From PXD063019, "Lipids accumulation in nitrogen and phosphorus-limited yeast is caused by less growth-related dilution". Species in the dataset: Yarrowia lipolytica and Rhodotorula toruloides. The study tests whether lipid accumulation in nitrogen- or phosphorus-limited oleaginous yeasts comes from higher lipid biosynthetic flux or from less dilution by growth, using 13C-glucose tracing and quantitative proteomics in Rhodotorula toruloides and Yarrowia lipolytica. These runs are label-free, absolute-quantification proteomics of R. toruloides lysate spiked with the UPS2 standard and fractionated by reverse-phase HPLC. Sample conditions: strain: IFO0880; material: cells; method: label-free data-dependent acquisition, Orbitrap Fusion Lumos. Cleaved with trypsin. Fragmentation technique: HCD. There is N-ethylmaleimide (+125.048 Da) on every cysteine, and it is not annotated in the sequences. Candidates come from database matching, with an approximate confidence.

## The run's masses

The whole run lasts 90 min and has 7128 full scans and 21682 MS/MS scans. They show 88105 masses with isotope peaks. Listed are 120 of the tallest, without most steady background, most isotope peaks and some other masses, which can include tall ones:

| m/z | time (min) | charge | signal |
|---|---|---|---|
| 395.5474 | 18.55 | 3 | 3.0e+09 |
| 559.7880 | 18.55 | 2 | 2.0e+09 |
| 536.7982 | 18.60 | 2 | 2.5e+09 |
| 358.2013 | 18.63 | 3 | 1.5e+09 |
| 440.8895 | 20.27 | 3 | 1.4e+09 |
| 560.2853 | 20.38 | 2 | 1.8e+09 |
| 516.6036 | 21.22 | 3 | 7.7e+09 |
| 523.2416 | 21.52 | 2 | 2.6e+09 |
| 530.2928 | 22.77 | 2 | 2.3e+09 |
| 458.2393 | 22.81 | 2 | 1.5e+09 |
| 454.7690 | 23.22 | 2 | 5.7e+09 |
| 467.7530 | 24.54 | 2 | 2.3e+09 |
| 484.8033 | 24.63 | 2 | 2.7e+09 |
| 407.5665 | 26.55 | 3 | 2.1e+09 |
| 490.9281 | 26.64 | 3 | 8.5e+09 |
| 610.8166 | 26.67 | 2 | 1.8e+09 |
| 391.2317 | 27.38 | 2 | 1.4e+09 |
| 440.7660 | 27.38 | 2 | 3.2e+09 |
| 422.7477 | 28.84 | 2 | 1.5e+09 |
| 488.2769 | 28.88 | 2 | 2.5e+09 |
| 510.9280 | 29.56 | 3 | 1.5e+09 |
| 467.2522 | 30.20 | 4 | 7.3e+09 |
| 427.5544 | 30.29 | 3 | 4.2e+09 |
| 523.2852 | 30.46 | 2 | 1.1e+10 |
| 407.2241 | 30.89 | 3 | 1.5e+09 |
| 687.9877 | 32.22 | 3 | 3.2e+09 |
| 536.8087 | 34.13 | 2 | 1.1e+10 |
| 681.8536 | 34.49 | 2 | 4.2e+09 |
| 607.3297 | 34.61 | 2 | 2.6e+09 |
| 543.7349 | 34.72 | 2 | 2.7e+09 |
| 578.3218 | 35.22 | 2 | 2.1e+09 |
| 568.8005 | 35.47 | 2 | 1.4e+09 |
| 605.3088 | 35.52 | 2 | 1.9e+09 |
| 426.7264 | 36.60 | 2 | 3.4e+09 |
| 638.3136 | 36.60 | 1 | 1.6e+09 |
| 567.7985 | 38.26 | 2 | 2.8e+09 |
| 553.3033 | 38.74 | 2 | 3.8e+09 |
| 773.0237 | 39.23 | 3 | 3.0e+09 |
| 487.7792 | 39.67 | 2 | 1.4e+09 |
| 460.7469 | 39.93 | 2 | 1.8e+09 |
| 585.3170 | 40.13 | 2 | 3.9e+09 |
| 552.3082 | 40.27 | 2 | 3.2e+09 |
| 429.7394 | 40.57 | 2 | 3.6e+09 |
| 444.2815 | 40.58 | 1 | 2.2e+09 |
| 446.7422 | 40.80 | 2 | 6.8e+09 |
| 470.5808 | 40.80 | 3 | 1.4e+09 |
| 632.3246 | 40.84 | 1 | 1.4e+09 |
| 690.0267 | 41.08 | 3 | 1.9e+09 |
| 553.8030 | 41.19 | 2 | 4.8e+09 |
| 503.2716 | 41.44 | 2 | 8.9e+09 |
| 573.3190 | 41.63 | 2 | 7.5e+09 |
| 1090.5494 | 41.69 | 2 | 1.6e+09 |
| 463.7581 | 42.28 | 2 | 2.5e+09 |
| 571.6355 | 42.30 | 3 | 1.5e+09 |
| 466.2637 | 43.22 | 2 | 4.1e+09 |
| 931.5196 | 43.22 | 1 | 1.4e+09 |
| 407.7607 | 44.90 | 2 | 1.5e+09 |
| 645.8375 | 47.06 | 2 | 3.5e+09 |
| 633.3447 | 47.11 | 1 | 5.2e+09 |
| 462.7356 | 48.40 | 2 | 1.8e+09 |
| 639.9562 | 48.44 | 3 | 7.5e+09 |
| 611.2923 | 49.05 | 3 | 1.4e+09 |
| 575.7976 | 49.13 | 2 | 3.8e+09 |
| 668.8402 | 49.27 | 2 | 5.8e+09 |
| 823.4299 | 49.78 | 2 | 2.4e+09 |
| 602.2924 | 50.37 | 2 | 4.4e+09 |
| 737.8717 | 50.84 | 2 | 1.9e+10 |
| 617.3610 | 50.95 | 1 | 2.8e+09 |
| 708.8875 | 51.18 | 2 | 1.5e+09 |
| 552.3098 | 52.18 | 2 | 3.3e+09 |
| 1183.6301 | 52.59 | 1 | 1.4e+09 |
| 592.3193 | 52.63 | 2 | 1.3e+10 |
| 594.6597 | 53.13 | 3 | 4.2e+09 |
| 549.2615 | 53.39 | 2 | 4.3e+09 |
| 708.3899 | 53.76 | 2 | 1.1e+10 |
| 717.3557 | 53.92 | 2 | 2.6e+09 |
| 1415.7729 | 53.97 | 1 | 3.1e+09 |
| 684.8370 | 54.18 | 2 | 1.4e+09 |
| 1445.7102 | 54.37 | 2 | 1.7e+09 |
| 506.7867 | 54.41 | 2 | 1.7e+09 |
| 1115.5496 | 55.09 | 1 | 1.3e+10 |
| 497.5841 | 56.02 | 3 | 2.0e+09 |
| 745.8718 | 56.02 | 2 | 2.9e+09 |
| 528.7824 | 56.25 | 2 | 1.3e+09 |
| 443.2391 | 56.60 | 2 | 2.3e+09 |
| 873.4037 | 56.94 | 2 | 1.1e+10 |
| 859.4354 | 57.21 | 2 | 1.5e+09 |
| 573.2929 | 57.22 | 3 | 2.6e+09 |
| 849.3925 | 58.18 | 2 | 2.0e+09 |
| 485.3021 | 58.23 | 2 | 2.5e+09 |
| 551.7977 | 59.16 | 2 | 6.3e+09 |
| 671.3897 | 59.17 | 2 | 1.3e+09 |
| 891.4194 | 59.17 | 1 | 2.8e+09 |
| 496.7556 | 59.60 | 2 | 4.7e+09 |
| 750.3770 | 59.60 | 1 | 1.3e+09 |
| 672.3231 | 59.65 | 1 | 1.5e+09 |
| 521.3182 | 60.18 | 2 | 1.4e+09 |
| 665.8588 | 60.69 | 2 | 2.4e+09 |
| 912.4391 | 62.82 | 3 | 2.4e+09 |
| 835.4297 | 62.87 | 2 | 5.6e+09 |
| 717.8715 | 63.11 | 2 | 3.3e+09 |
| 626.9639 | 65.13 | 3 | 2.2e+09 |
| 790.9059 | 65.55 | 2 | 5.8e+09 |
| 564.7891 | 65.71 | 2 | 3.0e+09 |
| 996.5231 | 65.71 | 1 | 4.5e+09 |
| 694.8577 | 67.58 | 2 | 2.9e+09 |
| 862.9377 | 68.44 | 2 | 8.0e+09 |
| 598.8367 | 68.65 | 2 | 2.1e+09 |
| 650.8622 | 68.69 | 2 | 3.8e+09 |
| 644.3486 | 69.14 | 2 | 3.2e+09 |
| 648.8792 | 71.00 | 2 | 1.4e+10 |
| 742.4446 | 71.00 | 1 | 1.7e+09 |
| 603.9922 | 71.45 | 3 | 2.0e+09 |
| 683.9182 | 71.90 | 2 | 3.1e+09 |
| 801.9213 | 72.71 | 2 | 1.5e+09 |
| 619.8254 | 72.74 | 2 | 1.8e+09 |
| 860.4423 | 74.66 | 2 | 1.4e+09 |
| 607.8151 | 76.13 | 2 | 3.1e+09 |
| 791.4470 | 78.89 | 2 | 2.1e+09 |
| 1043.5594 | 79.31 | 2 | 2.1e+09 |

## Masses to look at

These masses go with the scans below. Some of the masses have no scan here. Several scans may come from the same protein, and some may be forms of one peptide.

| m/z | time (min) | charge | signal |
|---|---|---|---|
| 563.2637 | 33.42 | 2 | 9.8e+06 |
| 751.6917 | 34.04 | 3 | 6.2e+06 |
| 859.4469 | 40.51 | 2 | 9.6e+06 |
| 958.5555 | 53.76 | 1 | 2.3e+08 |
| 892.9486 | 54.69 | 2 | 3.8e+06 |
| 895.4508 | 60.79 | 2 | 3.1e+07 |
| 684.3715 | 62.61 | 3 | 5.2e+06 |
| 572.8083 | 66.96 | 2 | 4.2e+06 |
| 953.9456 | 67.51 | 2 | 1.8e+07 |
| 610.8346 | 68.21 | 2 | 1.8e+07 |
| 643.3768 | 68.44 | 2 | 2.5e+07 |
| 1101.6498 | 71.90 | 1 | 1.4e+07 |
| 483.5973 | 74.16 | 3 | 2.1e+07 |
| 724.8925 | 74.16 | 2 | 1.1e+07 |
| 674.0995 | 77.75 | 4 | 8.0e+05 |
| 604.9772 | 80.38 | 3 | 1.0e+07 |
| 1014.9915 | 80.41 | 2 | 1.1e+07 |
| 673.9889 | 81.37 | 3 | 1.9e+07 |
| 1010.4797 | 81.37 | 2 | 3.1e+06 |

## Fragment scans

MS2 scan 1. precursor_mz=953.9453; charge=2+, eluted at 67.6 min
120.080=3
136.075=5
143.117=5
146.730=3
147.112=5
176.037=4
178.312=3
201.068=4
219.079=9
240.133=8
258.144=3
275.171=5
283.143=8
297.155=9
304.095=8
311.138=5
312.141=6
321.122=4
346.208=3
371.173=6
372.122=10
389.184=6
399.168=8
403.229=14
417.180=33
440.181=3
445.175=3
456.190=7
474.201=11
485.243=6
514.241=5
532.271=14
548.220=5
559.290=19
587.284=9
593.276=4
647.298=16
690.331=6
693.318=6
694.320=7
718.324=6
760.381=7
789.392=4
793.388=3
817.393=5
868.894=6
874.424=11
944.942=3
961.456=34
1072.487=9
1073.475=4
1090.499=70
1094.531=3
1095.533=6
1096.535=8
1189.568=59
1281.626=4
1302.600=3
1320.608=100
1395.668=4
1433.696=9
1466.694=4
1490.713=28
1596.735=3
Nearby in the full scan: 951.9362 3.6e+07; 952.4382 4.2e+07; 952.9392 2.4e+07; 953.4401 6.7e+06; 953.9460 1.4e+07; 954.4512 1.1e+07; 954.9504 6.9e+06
Peak labels: y1 at 147.112; y2 at 275.171; y3 at 346.208; y4 at 403.229; y5 at 532.271; y6 at 647.298; y7 at 760.381; y8 at 874.424; y9 at 961.456; y10 at 1090.499; y11 at 1189.568; b3 at 399.168; b4 at 456.190; y2-NH3 at 258.144; y10-H2O at 1072.487; y10-NH3 at 1073.475; a2 at 143.117; a3 at 371.173
Candidate peptides:
- GICGIM[+15.9949]VESNLDEGAQK at M+2 (high)
Source protein: Phospho-2-dehydro-3-deoxyheptonate aldolase (RHTO0S_19e00166g, A0A061BNH9)

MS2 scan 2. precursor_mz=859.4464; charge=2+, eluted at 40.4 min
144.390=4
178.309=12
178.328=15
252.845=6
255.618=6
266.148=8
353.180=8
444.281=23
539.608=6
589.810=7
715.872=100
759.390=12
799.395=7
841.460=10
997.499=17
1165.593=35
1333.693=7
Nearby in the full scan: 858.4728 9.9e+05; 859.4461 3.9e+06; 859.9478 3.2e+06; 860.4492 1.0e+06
Peak labels: y7 at 799.395; y9 at 997.499; y11 at 1165.593; y13 at 1333.693; y14^2 at 715.872; y15^2 at 759.390; internal PPA at 266.148; internal SPPA at 353.180
Candidate peptides:
- SISPPAPAPTPTPNSQR (fairly high)
Source protein: HTH CENPB-type domain-containing protein (FGENESH: predicted gene_14.44, A0A0K3CNR3)

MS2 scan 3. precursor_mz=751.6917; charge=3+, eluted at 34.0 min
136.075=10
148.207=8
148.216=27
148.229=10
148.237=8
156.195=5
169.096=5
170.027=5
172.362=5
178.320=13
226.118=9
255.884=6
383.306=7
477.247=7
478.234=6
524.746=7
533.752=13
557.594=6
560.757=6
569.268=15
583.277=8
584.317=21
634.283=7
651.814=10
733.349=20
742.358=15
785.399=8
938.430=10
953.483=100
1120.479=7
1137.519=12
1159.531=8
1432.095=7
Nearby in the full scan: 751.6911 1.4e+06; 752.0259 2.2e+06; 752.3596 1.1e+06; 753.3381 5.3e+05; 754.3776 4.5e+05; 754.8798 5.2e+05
Peak labels: y6 at 584.317; y8 at 785.399; y10 at 953.483; y10^2 at 477.247; b9 at 938.430; b10^2 at 533.752; b11 at 1137.519; b11^2 at 569.268; b10-H2O^2 at 524.746; b11-NH3^2 at 560.757; internal PA at 169.096; imm. Y at 136.075
Candidate peptides:
- QDSAHSQLAQAYPASNPGSPAR (fairly high)
Source protein: HTH CENPB-type domain-containing protein (FGENESH: predicted gene_14.44, A0A0K3CNR3)

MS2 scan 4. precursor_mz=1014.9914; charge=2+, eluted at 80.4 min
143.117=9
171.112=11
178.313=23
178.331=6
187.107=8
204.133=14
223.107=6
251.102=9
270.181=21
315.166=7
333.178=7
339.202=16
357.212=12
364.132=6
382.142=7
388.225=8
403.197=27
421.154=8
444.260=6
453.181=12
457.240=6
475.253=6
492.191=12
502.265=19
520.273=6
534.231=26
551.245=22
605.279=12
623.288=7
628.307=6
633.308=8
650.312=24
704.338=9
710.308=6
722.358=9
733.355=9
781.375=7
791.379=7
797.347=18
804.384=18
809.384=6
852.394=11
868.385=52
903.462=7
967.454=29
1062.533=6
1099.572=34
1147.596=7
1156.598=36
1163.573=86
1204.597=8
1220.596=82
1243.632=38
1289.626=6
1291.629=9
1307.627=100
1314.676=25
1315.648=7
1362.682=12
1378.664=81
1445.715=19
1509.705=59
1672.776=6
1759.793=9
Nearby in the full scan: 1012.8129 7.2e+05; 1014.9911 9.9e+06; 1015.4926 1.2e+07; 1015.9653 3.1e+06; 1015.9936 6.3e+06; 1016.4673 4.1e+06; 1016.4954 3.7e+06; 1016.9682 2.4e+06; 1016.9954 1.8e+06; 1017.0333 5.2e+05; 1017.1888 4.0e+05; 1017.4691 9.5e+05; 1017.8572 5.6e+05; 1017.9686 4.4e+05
Peak labels: y2 at 204.133; y3 at 333.178; y4 at 551.245; y5 at 650.312; y6 at 797.347; y7 at 868.385; y8 at 967.454; y10 at 1163.573; y11 at 1220.596; y12 at 1307.627; y13 at 1378.664; y14 at 1509.705; y15 at 1672.776; y16 at 1759.793; b2 at 171.112; b3 at 270.181; b4 at 357.212; b5 at 520.273; b7 at 722.358; b8 at 809.384; b11 at 1062.533; y2-NH3 at 187.107; y3-H2O at 315.166; y7-CH4SO at 804.384; y10-CH4SO at 1099.572; y11-CH4SO at 1156.598; y12-CH4SO at 1243.632; y12-H2O at 1289.626; y14-CH4SO at 1445.715; b4-H2O at 339.202; b5-H2O at 502.265; b6-H2O at 633.308; b7-H2O at 704.338; b8-H2O at 791.379; a2 at 143.117; internal SY-CO at 223.107; internal SY at 251.102; internal SYM-H2O at 364.132; internal SYM at 382.142; internal SYMA at 453.181
Candidate peptides:
- GLVSYMASGPVVAM[+15.9949]VW[+31.9898]EGK (fairly high)
Source protein: Nucleoside diphosphate kinase (FGENESH: predicted gene_7.522, A0A0K3CM94)

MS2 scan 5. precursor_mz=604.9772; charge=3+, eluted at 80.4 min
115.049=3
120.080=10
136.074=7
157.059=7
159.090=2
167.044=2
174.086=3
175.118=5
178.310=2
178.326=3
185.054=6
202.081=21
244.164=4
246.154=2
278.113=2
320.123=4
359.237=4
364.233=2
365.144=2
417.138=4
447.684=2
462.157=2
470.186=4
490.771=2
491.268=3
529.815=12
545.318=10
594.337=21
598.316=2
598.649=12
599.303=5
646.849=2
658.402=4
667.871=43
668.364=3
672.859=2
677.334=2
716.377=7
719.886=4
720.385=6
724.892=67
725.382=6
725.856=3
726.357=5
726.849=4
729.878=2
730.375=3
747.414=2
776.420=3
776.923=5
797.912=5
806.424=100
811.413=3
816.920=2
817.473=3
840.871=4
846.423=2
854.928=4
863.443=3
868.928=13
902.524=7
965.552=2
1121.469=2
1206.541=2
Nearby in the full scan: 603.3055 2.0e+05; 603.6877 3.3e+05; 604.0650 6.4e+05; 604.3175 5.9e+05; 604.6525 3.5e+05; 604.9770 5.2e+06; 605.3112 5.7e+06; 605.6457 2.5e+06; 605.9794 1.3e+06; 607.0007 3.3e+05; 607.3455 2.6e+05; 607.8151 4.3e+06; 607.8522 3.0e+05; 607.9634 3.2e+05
Peak labels: y1 at 175.118; y2 at 246.154; y3 at 359.237; y4 at 545.318; y5 at 658.402; y7 at 902.524; y8^2 at 529.815; y9^2 at 594.337; y10^2 at 667.871; y11^2 at 724.892; y12^2 at 806.424; y13^2 at 863.443; b2 at 202.081; b3 at 365.144; y11-NH3^2 at 716.377; y12-NH3^2 at 797.912; y13-NH3^2 at 854.928; b2-NH3 at 185.054; b4-NH3 at 462.157; b7-NH3^2 at 447.684; a2 at 174.086; precursor-NH3^3 at 599.303; internal NY at 278.113; imm. F at 120.080; imm. Y at 136.074; imm. W at 159.090
Candidate peptides:
- SNYNFERPFLWLAR (high)
Source protein: GTP-binding nuclear protein (AAT19DRAFT_8534, A0A061AIQ2)

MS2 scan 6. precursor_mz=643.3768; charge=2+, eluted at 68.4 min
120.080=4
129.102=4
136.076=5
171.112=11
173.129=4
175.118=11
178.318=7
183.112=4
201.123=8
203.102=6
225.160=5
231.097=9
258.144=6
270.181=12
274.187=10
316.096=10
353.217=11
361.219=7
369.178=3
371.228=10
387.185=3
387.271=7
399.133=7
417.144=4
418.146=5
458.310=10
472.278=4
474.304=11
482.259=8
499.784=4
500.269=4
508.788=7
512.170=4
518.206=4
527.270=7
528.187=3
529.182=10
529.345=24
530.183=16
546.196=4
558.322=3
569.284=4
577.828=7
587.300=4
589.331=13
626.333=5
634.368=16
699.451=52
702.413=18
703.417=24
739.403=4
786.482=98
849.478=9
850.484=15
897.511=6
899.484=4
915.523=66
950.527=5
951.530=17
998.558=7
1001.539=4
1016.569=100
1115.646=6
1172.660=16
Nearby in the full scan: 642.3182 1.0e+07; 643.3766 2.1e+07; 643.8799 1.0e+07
Peak labels: y1 at 175.118; y2 at 274.187; y3 at 387.271; y4 at 458.310; y5 at 529.345; y7 at 699.451; y8 at 786.482; y9 at 915.523; y10 at 1016.569; y10^2 at 508.788; y11 at 1115.646; y11^2 at 558.322; y12 at 1172.660; b2 at 171.112; b3 at 270.181; b4 at 371.228; b5 at 500.269; b6 at 587.300; b10 at 899.484; y9-H2O at 897.511; y10-H2O at 998.558; y10-H2O^2 at 499.784; y12-H2O^2 at 577.828; b4-H2O at 353.217; b5-H2O at 482.259; b8-H2O at 739.403; a5 at 472.278; precursor-H2O^2 at 634.368; internal VT-CO at 173.129; internal VT-H2O at 183.112; internal VT at 201.123; internal TE-CO at 203.102; internal TE at 231.097; internal GVT at 258.144; internal GVTE at 387.185
Candidate peptides:
- LGVTESGLAAIVR (high)
Source protein: Phospho-2-dehydro-3-deoxyheptonate aldolase (RHTO0S_19e00166g, A0A061BNH9)

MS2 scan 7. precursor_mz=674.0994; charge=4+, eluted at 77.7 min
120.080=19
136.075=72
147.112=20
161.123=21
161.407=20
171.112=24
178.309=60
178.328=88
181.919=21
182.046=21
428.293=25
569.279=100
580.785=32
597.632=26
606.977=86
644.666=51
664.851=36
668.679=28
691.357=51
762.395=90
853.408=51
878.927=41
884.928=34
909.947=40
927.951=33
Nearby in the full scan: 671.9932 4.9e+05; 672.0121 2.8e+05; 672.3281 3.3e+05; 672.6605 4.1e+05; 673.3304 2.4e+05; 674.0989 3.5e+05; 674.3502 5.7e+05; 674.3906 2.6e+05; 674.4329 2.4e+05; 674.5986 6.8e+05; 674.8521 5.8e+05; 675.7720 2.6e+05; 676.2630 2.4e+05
Peak labels: y1 at 147.112; y7 at 691.357; y8 at 762.395; y16^2 at 927.951; b13^2 at 853.408; b13^3 at 569.279; b14^2 at 909.947; b14^3 at 606.977; b15^3 at 644.666; internal AV at 171.112; imm. Y at 136.075
Candidate peptides:
- QREVVQVWQHYHDLLAAAVESSK (fairly high)
Source protein: BY PROTMAP: gi|472584912|gb|EMS22487.1| vacuolar protein sorting-associated protein VPS5 [Rhodosporidium toruloides NP11] gi|647400952|emb|CDR46828.1| RHTO0S13e02322g1_1 [Rhodosporidium toruloides] (FGENESH: predicted gene_16.153, A0A0K3CVC8)

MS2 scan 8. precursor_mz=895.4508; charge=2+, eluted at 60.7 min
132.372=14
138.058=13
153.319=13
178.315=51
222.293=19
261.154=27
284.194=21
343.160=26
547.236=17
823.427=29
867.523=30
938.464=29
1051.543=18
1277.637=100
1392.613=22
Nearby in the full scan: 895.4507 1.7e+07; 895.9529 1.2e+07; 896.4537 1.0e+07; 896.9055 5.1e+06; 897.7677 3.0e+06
Peak labels: y2 at 261.154; y7 at 823.427; y8 at 938.464; y9 at 1051.543; y11 at 1277.637; b3 at 284.194; internal IND at 343.160
Candidate peptides:
- GLINDPEIN[+0.9840]GTYQINK (fairly high)
Source protein: Phospho-2-dehydro-3-deoxyheptonate aldolase (RHTO0S_19e00166g, A0A061BNH9)

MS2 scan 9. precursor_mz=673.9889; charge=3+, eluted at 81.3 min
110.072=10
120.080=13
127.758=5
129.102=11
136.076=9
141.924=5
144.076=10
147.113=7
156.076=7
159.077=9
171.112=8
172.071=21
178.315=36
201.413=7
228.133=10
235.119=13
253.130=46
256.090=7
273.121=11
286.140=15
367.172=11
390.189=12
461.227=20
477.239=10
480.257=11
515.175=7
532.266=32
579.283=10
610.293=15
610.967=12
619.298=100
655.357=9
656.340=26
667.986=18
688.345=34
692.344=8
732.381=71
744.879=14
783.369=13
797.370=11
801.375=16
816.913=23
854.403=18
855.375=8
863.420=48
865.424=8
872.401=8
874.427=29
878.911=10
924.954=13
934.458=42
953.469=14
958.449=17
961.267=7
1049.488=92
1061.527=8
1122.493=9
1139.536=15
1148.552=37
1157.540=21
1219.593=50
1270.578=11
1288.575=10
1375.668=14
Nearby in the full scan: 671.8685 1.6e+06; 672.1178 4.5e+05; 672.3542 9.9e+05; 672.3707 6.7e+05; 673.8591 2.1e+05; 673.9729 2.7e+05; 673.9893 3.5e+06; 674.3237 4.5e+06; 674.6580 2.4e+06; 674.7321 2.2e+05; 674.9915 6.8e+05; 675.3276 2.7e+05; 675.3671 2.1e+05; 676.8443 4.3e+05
Peak labels: y1 at 156.076; y2 at 253.130; y3 at 390.189; y4 at 461.227; y5 at 532.266; y6 at 619.298; y7 at 732.381; y8 at 863.420; y9 at 934.458; y10 at 1049.488; y11 at 1148.552; y12 at 1219.593; y12^2 at 610.293; y14 at 1375.668; y14^2 at 688.345; y15^2 at 744.879; y17^2 at 816.913; y18^2 at 874.427; y19^2 at 924.954; y20^2 at 953.469; b2 at 172.071; b3 at 273.121; b9 at 801.375; b10 at 872.401; b13 at 1157.540; b14 at 1288.575; y2-H2O at 235.119; y18-H2O^2 at 865.424; b3-NH3 at 256.090; b6-NH3 at 515.175; b9-H2O at 783.369; b10-H2O at 854.403; b10-NH3 at 855.375; b13-H2O at 1139.536; b14-H2O at 1270.578; a2 at 144.076; precursor-H2O^3 at 667.986; internal GT at 159.077; internal LG at 171.112; internal GVA at 228.133; internal AVD at 286.140; internal SAAH at 367.172; imm. H at 110.072
Candidate peptides:
- NGTDGSLGVAVDAMLSAAHPH (high)
Source protein: Phospho-2-dehydro-3-deoxyheptonate aldolase (RHTO0S_19e00166g, A0A061BNH9)

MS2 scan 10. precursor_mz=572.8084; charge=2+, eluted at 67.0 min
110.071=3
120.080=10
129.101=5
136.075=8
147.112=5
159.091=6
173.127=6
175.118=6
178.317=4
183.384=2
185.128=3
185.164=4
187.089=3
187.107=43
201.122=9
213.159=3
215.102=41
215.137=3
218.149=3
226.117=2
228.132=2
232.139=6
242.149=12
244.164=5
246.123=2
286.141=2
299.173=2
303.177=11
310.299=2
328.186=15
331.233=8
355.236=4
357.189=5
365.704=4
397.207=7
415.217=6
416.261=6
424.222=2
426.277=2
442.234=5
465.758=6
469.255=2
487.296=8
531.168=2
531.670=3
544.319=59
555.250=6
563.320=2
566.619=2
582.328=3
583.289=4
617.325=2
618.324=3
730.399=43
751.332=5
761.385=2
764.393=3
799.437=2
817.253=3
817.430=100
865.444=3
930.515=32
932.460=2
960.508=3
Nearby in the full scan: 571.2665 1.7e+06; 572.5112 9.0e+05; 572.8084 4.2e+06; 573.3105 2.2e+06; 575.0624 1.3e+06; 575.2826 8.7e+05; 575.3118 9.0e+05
Peak labels: y1 at 175.118; y3 at 303.177; y4 at 416.261; y5 at 487.296; y6 at 544.319; y7 at 730.399; y7^2 at 365.704; y8 at 817.430; y9 at 930.515; y9^2 at 465.758; b2 at 215.102; b3 at 328.186; b4 at 415.217; y7-NH3^2 at 357.189; b4-H2O at 397.207; b5-H2O at 583.289; a2 at 187.107; internal IS-CO at 173.127; internal AI at 185.128; internal VI-CO at 185.164; internal IS at 201.122; internal VI at 213.159; internal GAI at 242.149; internal GAIG at 299.173; imm. W at 159.091
Candidate peptides:
- DVISWGAIGAR (high)
Source protein: Phospho-2-dehydro-3-deoxyheptonate aldolase (RHTO0S_19e00166g, A0A061BNH9)

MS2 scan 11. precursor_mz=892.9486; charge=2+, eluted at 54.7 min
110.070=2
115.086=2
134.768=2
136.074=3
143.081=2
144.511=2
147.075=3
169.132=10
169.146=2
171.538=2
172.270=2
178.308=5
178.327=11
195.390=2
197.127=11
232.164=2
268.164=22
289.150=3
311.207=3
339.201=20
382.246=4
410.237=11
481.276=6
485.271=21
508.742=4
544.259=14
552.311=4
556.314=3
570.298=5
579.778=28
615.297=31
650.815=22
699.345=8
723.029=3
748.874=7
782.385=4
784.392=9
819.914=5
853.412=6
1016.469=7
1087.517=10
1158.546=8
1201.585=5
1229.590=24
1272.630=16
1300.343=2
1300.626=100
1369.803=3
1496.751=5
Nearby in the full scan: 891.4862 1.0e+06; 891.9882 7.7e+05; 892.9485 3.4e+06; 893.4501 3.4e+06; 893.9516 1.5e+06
Peak labels: none made
Candidate peptides: unidentified

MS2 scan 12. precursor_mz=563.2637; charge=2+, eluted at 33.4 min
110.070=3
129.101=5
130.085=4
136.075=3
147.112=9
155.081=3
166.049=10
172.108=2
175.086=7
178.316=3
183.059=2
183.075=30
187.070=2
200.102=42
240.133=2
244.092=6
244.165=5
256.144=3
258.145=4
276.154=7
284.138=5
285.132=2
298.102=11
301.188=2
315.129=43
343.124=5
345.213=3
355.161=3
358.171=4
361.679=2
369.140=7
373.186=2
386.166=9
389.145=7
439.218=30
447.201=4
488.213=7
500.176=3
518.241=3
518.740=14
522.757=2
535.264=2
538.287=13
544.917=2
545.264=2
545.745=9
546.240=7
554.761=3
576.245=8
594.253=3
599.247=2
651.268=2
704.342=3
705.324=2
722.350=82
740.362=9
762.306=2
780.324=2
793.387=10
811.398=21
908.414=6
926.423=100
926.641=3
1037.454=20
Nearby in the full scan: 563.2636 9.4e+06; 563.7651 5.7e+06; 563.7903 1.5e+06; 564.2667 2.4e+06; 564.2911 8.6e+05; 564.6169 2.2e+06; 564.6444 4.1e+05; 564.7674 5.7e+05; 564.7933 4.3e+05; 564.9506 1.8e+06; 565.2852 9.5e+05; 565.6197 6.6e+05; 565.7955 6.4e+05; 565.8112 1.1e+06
Peak labels: y1 at 147.112; y2 at 276.154; y3 at 439.218; y4 at 538.287; y5 at 740.362; y6 at 811.398; y7 at 926.423; b2 at 200.102; b3 at 315.129; b4 at 386.166; y1-H2O at 129.101; y1-NH3 at 130.085; y2-H2O at 258.145; y5-H2O at 722.350; y5-H2O^2 at 361.679; y6-H2O at 793.387; y7-H2O at 908.414; y8-NH3 at 1037.454; y8-H2O^2 at 518.740; b2-NH3 at 183.075; b3-NH3 at 298.102; b4-NH3 at 369.140; a2 at 172.108; a4 at 358.171; internal DA at 187.070; internal QD at 244.092; internal AW[+15.9949]V at 373.186; internal DAW[+15.9949] at 389.145; internal DAW[+15.9949]V at 488.213; internal W[+15.9949]VYE at 594.253; imm. Y at 136.075
Candidate peptides:
- AQDAW[+15.9949]VYEK (fairly high)
Source protein: Nucleoside diphosphate kinase (FGENESH: predicted gene_7.522, A0A0K3CM94)

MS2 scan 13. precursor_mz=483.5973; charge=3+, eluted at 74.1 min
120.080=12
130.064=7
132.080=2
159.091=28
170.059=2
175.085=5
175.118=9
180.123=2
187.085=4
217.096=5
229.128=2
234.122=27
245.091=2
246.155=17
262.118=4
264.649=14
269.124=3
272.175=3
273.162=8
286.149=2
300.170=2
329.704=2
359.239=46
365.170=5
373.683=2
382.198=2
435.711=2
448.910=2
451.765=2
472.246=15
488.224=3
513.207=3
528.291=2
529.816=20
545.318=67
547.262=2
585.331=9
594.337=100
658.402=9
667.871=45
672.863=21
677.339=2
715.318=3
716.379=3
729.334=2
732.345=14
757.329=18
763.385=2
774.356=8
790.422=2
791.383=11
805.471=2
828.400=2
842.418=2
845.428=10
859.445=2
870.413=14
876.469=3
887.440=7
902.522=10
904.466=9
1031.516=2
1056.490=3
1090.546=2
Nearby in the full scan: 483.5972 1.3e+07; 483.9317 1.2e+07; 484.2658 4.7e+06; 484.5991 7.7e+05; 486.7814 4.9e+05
Against scan 5, the neutral mass is about 364.14 Da lighter. The peaks in common include that scan's y2, y3, y4, y5, y7, y8^2, y9^2 and y10^2.
Peak labels: y1 at 175.118; y2 at 246.155; y3 at 359.239; y3^2 at 180.123; y4 at 545.318; y4^2 at 273.162; y5 at 658.402; y5^2 at 329.704; y6 at 805.471; y7 at 902.522; y7^2 at 451.765; y8^2 at 529.816; y9^2 at 594.337; y10^2 at 667.871; b2 at 262.118; b4 at 547.262; b6 at 791.383; b7 at 904.466; b8 at 1090.546; y2-NH3 at 229.128; y4-NH3 at 528.291; y4-NH3^2 at 264.649; y9-H2O^2 at 585.331; b2-NH3 at 245.091; b6-NH3 at 774.356; b7-NH3 at 887.440; a2 at 234.122; a6 at 763.385; a7 at 876.469; internal LW-CO at 272.175; internal ER at 286.149; internal LW at 300.170; imm. F at 120.080; imm. W at 159.091
Candidate peptides:
- NFERPFLWLAR (high)
Source protein: GTP-binding nuclear protein (AAT19DRAFT_8534, A0A061AIQ2)

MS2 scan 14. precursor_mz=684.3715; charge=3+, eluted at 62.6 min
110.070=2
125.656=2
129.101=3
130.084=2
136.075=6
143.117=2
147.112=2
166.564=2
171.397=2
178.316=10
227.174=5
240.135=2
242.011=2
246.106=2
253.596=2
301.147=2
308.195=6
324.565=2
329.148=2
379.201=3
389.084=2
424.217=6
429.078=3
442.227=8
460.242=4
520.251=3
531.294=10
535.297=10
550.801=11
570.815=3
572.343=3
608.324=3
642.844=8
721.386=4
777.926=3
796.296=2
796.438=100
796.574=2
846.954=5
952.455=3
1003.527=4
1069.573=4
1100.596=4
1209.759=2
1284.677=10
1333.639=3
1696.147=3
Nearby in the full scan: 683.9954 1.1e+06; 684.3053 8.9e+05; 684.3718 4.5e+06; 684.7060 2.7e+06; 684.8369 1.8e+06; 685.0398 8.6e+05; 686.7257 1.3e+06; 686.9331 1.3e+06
Peak labels: y5 at 608.324; y9 at 1003.527; y10 at 1100.596; y10^2 at 550.801; y12 at 1284.677; y12^2 at 642.844; y15^2 at 796.438; y16^2 at 846.954; b3 at 246.106; b5 at 460.242; b5-H2O at 442.227; internal PPI at 308.195; imm. H at 110.070
Candidate peptides:
- TGSLTPPIPSPPLANPQHAR (fairly high)
Source protein: Uncharacterized protein (FGENESH: predicted gene_13.44, A0A0K3CN05)

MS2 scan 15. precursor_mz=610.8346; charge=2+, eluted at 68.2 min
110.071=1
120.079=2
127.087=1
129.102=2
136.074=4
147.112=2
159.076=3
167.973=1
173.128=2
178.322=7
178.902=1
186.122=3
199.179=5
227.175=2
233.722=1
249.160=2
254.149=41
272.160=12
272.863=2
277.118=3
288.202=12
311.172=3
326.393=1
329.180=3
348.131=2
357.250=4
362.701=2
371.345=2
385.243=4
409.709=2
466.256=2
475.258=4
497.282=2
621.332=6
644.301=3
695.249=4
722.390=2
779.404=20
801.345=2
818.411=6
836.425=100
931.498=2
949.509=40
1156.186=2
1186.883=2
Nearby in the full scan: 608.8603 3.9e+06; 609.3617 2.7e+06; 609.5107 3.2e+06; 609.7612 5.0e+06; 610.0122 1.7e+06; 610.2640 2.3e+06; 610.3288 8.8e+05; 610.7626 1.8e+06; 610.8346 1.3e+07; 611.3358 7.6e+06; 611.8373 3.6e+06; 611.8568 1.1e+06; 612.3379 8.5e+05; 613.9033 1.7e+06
Peak labels: y2 at 288.202; y5 at 621.332; y7 at 779.404; y8 at 836.425; y9 at 949.509; y9^2 at 475.258; b2 at 159.076; b3 at 272.160; b4 at 385.243; y8-H2O at 818.411; y8-H2O^2 at 409.709; y9-H2O at 931.498; y9-H2O^2 at 466.256; b3-H2O at 254.149; a4 at 357.250; internal II-CO at 199.179; internal II at 227.175; internal IGGT at 329.180; imm. F at 120.079
Candidate peptides:
- ASIIGGTFADLR (high)
Source protein: HTH CENPB-type domain-containing protein (FGENESH: predicted gene_14.44, A0A0K3CNR3)

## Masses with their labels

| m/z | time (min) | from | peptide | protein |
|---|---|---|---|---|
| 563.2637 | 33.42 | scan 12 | AQDAW[+15.9949]VYEK | Nucleoside diphosphate kinase (A0A0K3CM94) |
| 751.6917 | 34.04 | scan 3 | QDSAHSQLAQAYPASNPGSPAR | HTH CENPB-type domain-containing protein (A0A0K3CNR3) |
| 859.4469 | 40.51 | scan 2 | SISPPAPAPTPTPNSQR | HTH CENPB-type domain-containing protein (A0A0K3CNR3) |
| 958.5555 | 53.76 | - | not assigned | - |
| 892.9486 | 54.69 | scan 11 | not assigned | - |
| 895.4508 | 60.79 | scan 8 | GLINDPEIN[+0.9840]GTYQINK | Phospho-2-dehydro-3-deoxyheptonate aldolase (A0A061BNH9) |
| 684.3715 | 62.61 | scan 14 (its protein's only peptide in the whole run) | TGSLTPPIPSPPLANPQHAR | Uncharacterized protein (A0A0K3CN05) (rests on one peptide) |
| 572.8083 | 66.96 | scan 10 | DVISWGAIGAR | Phospho-2-dehydro-3-deoxyheptonate aldolase (A0A061BNH9) |
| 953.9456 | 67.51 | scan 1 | GICGIM[+15.9949]VESNLDEGAQK at M+2 | Phospho-2-dehydro-3-deoxyheptonate aldolase (A0A061BNH9) |
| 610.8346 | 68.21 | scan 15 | ASIIGGTFADLR | HTH CENPB-type domain-containing protein (A0A0K3CNR3) |
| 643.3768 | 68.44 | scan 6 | LGVTESGLAAIVR | Phospho-2-dehydro-3-deoxyheptonate aldolase (A0A061BNH9) |
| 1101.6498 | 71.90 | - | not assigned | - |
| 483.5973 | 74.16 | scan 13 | NFERPFLWLAR | GTP-binding nuclear protein (A0A061AIQ2) |
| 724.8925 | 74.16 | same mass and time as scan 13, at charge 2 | NFERPFLWLAR | GTP-binding nuclear protein (A0A061AIQ2) |
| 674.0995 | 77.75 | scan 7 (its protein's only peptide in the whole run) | QREVVQVWQHYHDLLAAAVESSK | BY PROTMAP: gi|472584912|gb|EMS22487.1| vacuolar protein sorting-associated protein VPS5 [Rhodosporidium toruloides NP11] gi|647400952|emb|CDR46828.1| RHTO0S13e02322g1_1 [Rhodosporidium toruloides] (A0A0K3CVC8) (rests on one peptide) |
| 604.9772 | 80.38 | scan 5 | SNYNFERPFLWLAR | GTP-binding nuclear protein (A0A061AIQ2) |
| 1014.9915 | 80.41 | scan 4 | GLVSYMASGPVVAM[+15.9949]VW[+31.9898]EGK | Nucleoside diphosphate kinase (A0A0K3CM94) |
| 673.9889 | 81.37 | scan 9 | NGTDGSLGVAVDAMLSAAHPH | Phospho-2-dehydro-3-deoxyheptonate aldolase (A0A061BNH9) |
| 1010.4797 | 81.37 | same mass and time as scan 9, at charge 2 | NGTDGSLGVAVDAMLSAAHPH | Phospho-2-dehydro-3-deoxyheptonate aldolase (A0A061BNH9) |

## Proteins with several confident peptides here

- Scans 1, 6, 8, 9 and 10: 5 peptides of Phospho-2-dehydro-3-deoxyheptonate aldolase (RHTO0S_19e00166g, A0A061BNH9). These scans cover residues 118-133, 167-177, 199-219, 222-234 and 313-329 of its 371 residues.
- Scans 2, 3 and 15: 3 peptides of HTH CENPB-type domain-containing protein (FGENESH: predicted gene_14.44, A0A0K3CNR3). These scans cover residues 134-155, 474-485 and 492-508 of its 1042 residues.
- Scans 4 and 12: 2 peptides of Nucleoside diphosphate kinase (FGENESH: predicted gene_7.522, A0A0K3CM94). These scans cover residues 60-78 and 141-149 of its 149 residues.
- Scans 5 and 13: 2 peptides of GTP-binding nuclear protein (AAT19DRAFT_8534, A0A061AIQ2). These scans cover residues 153-166 of its 217 residues.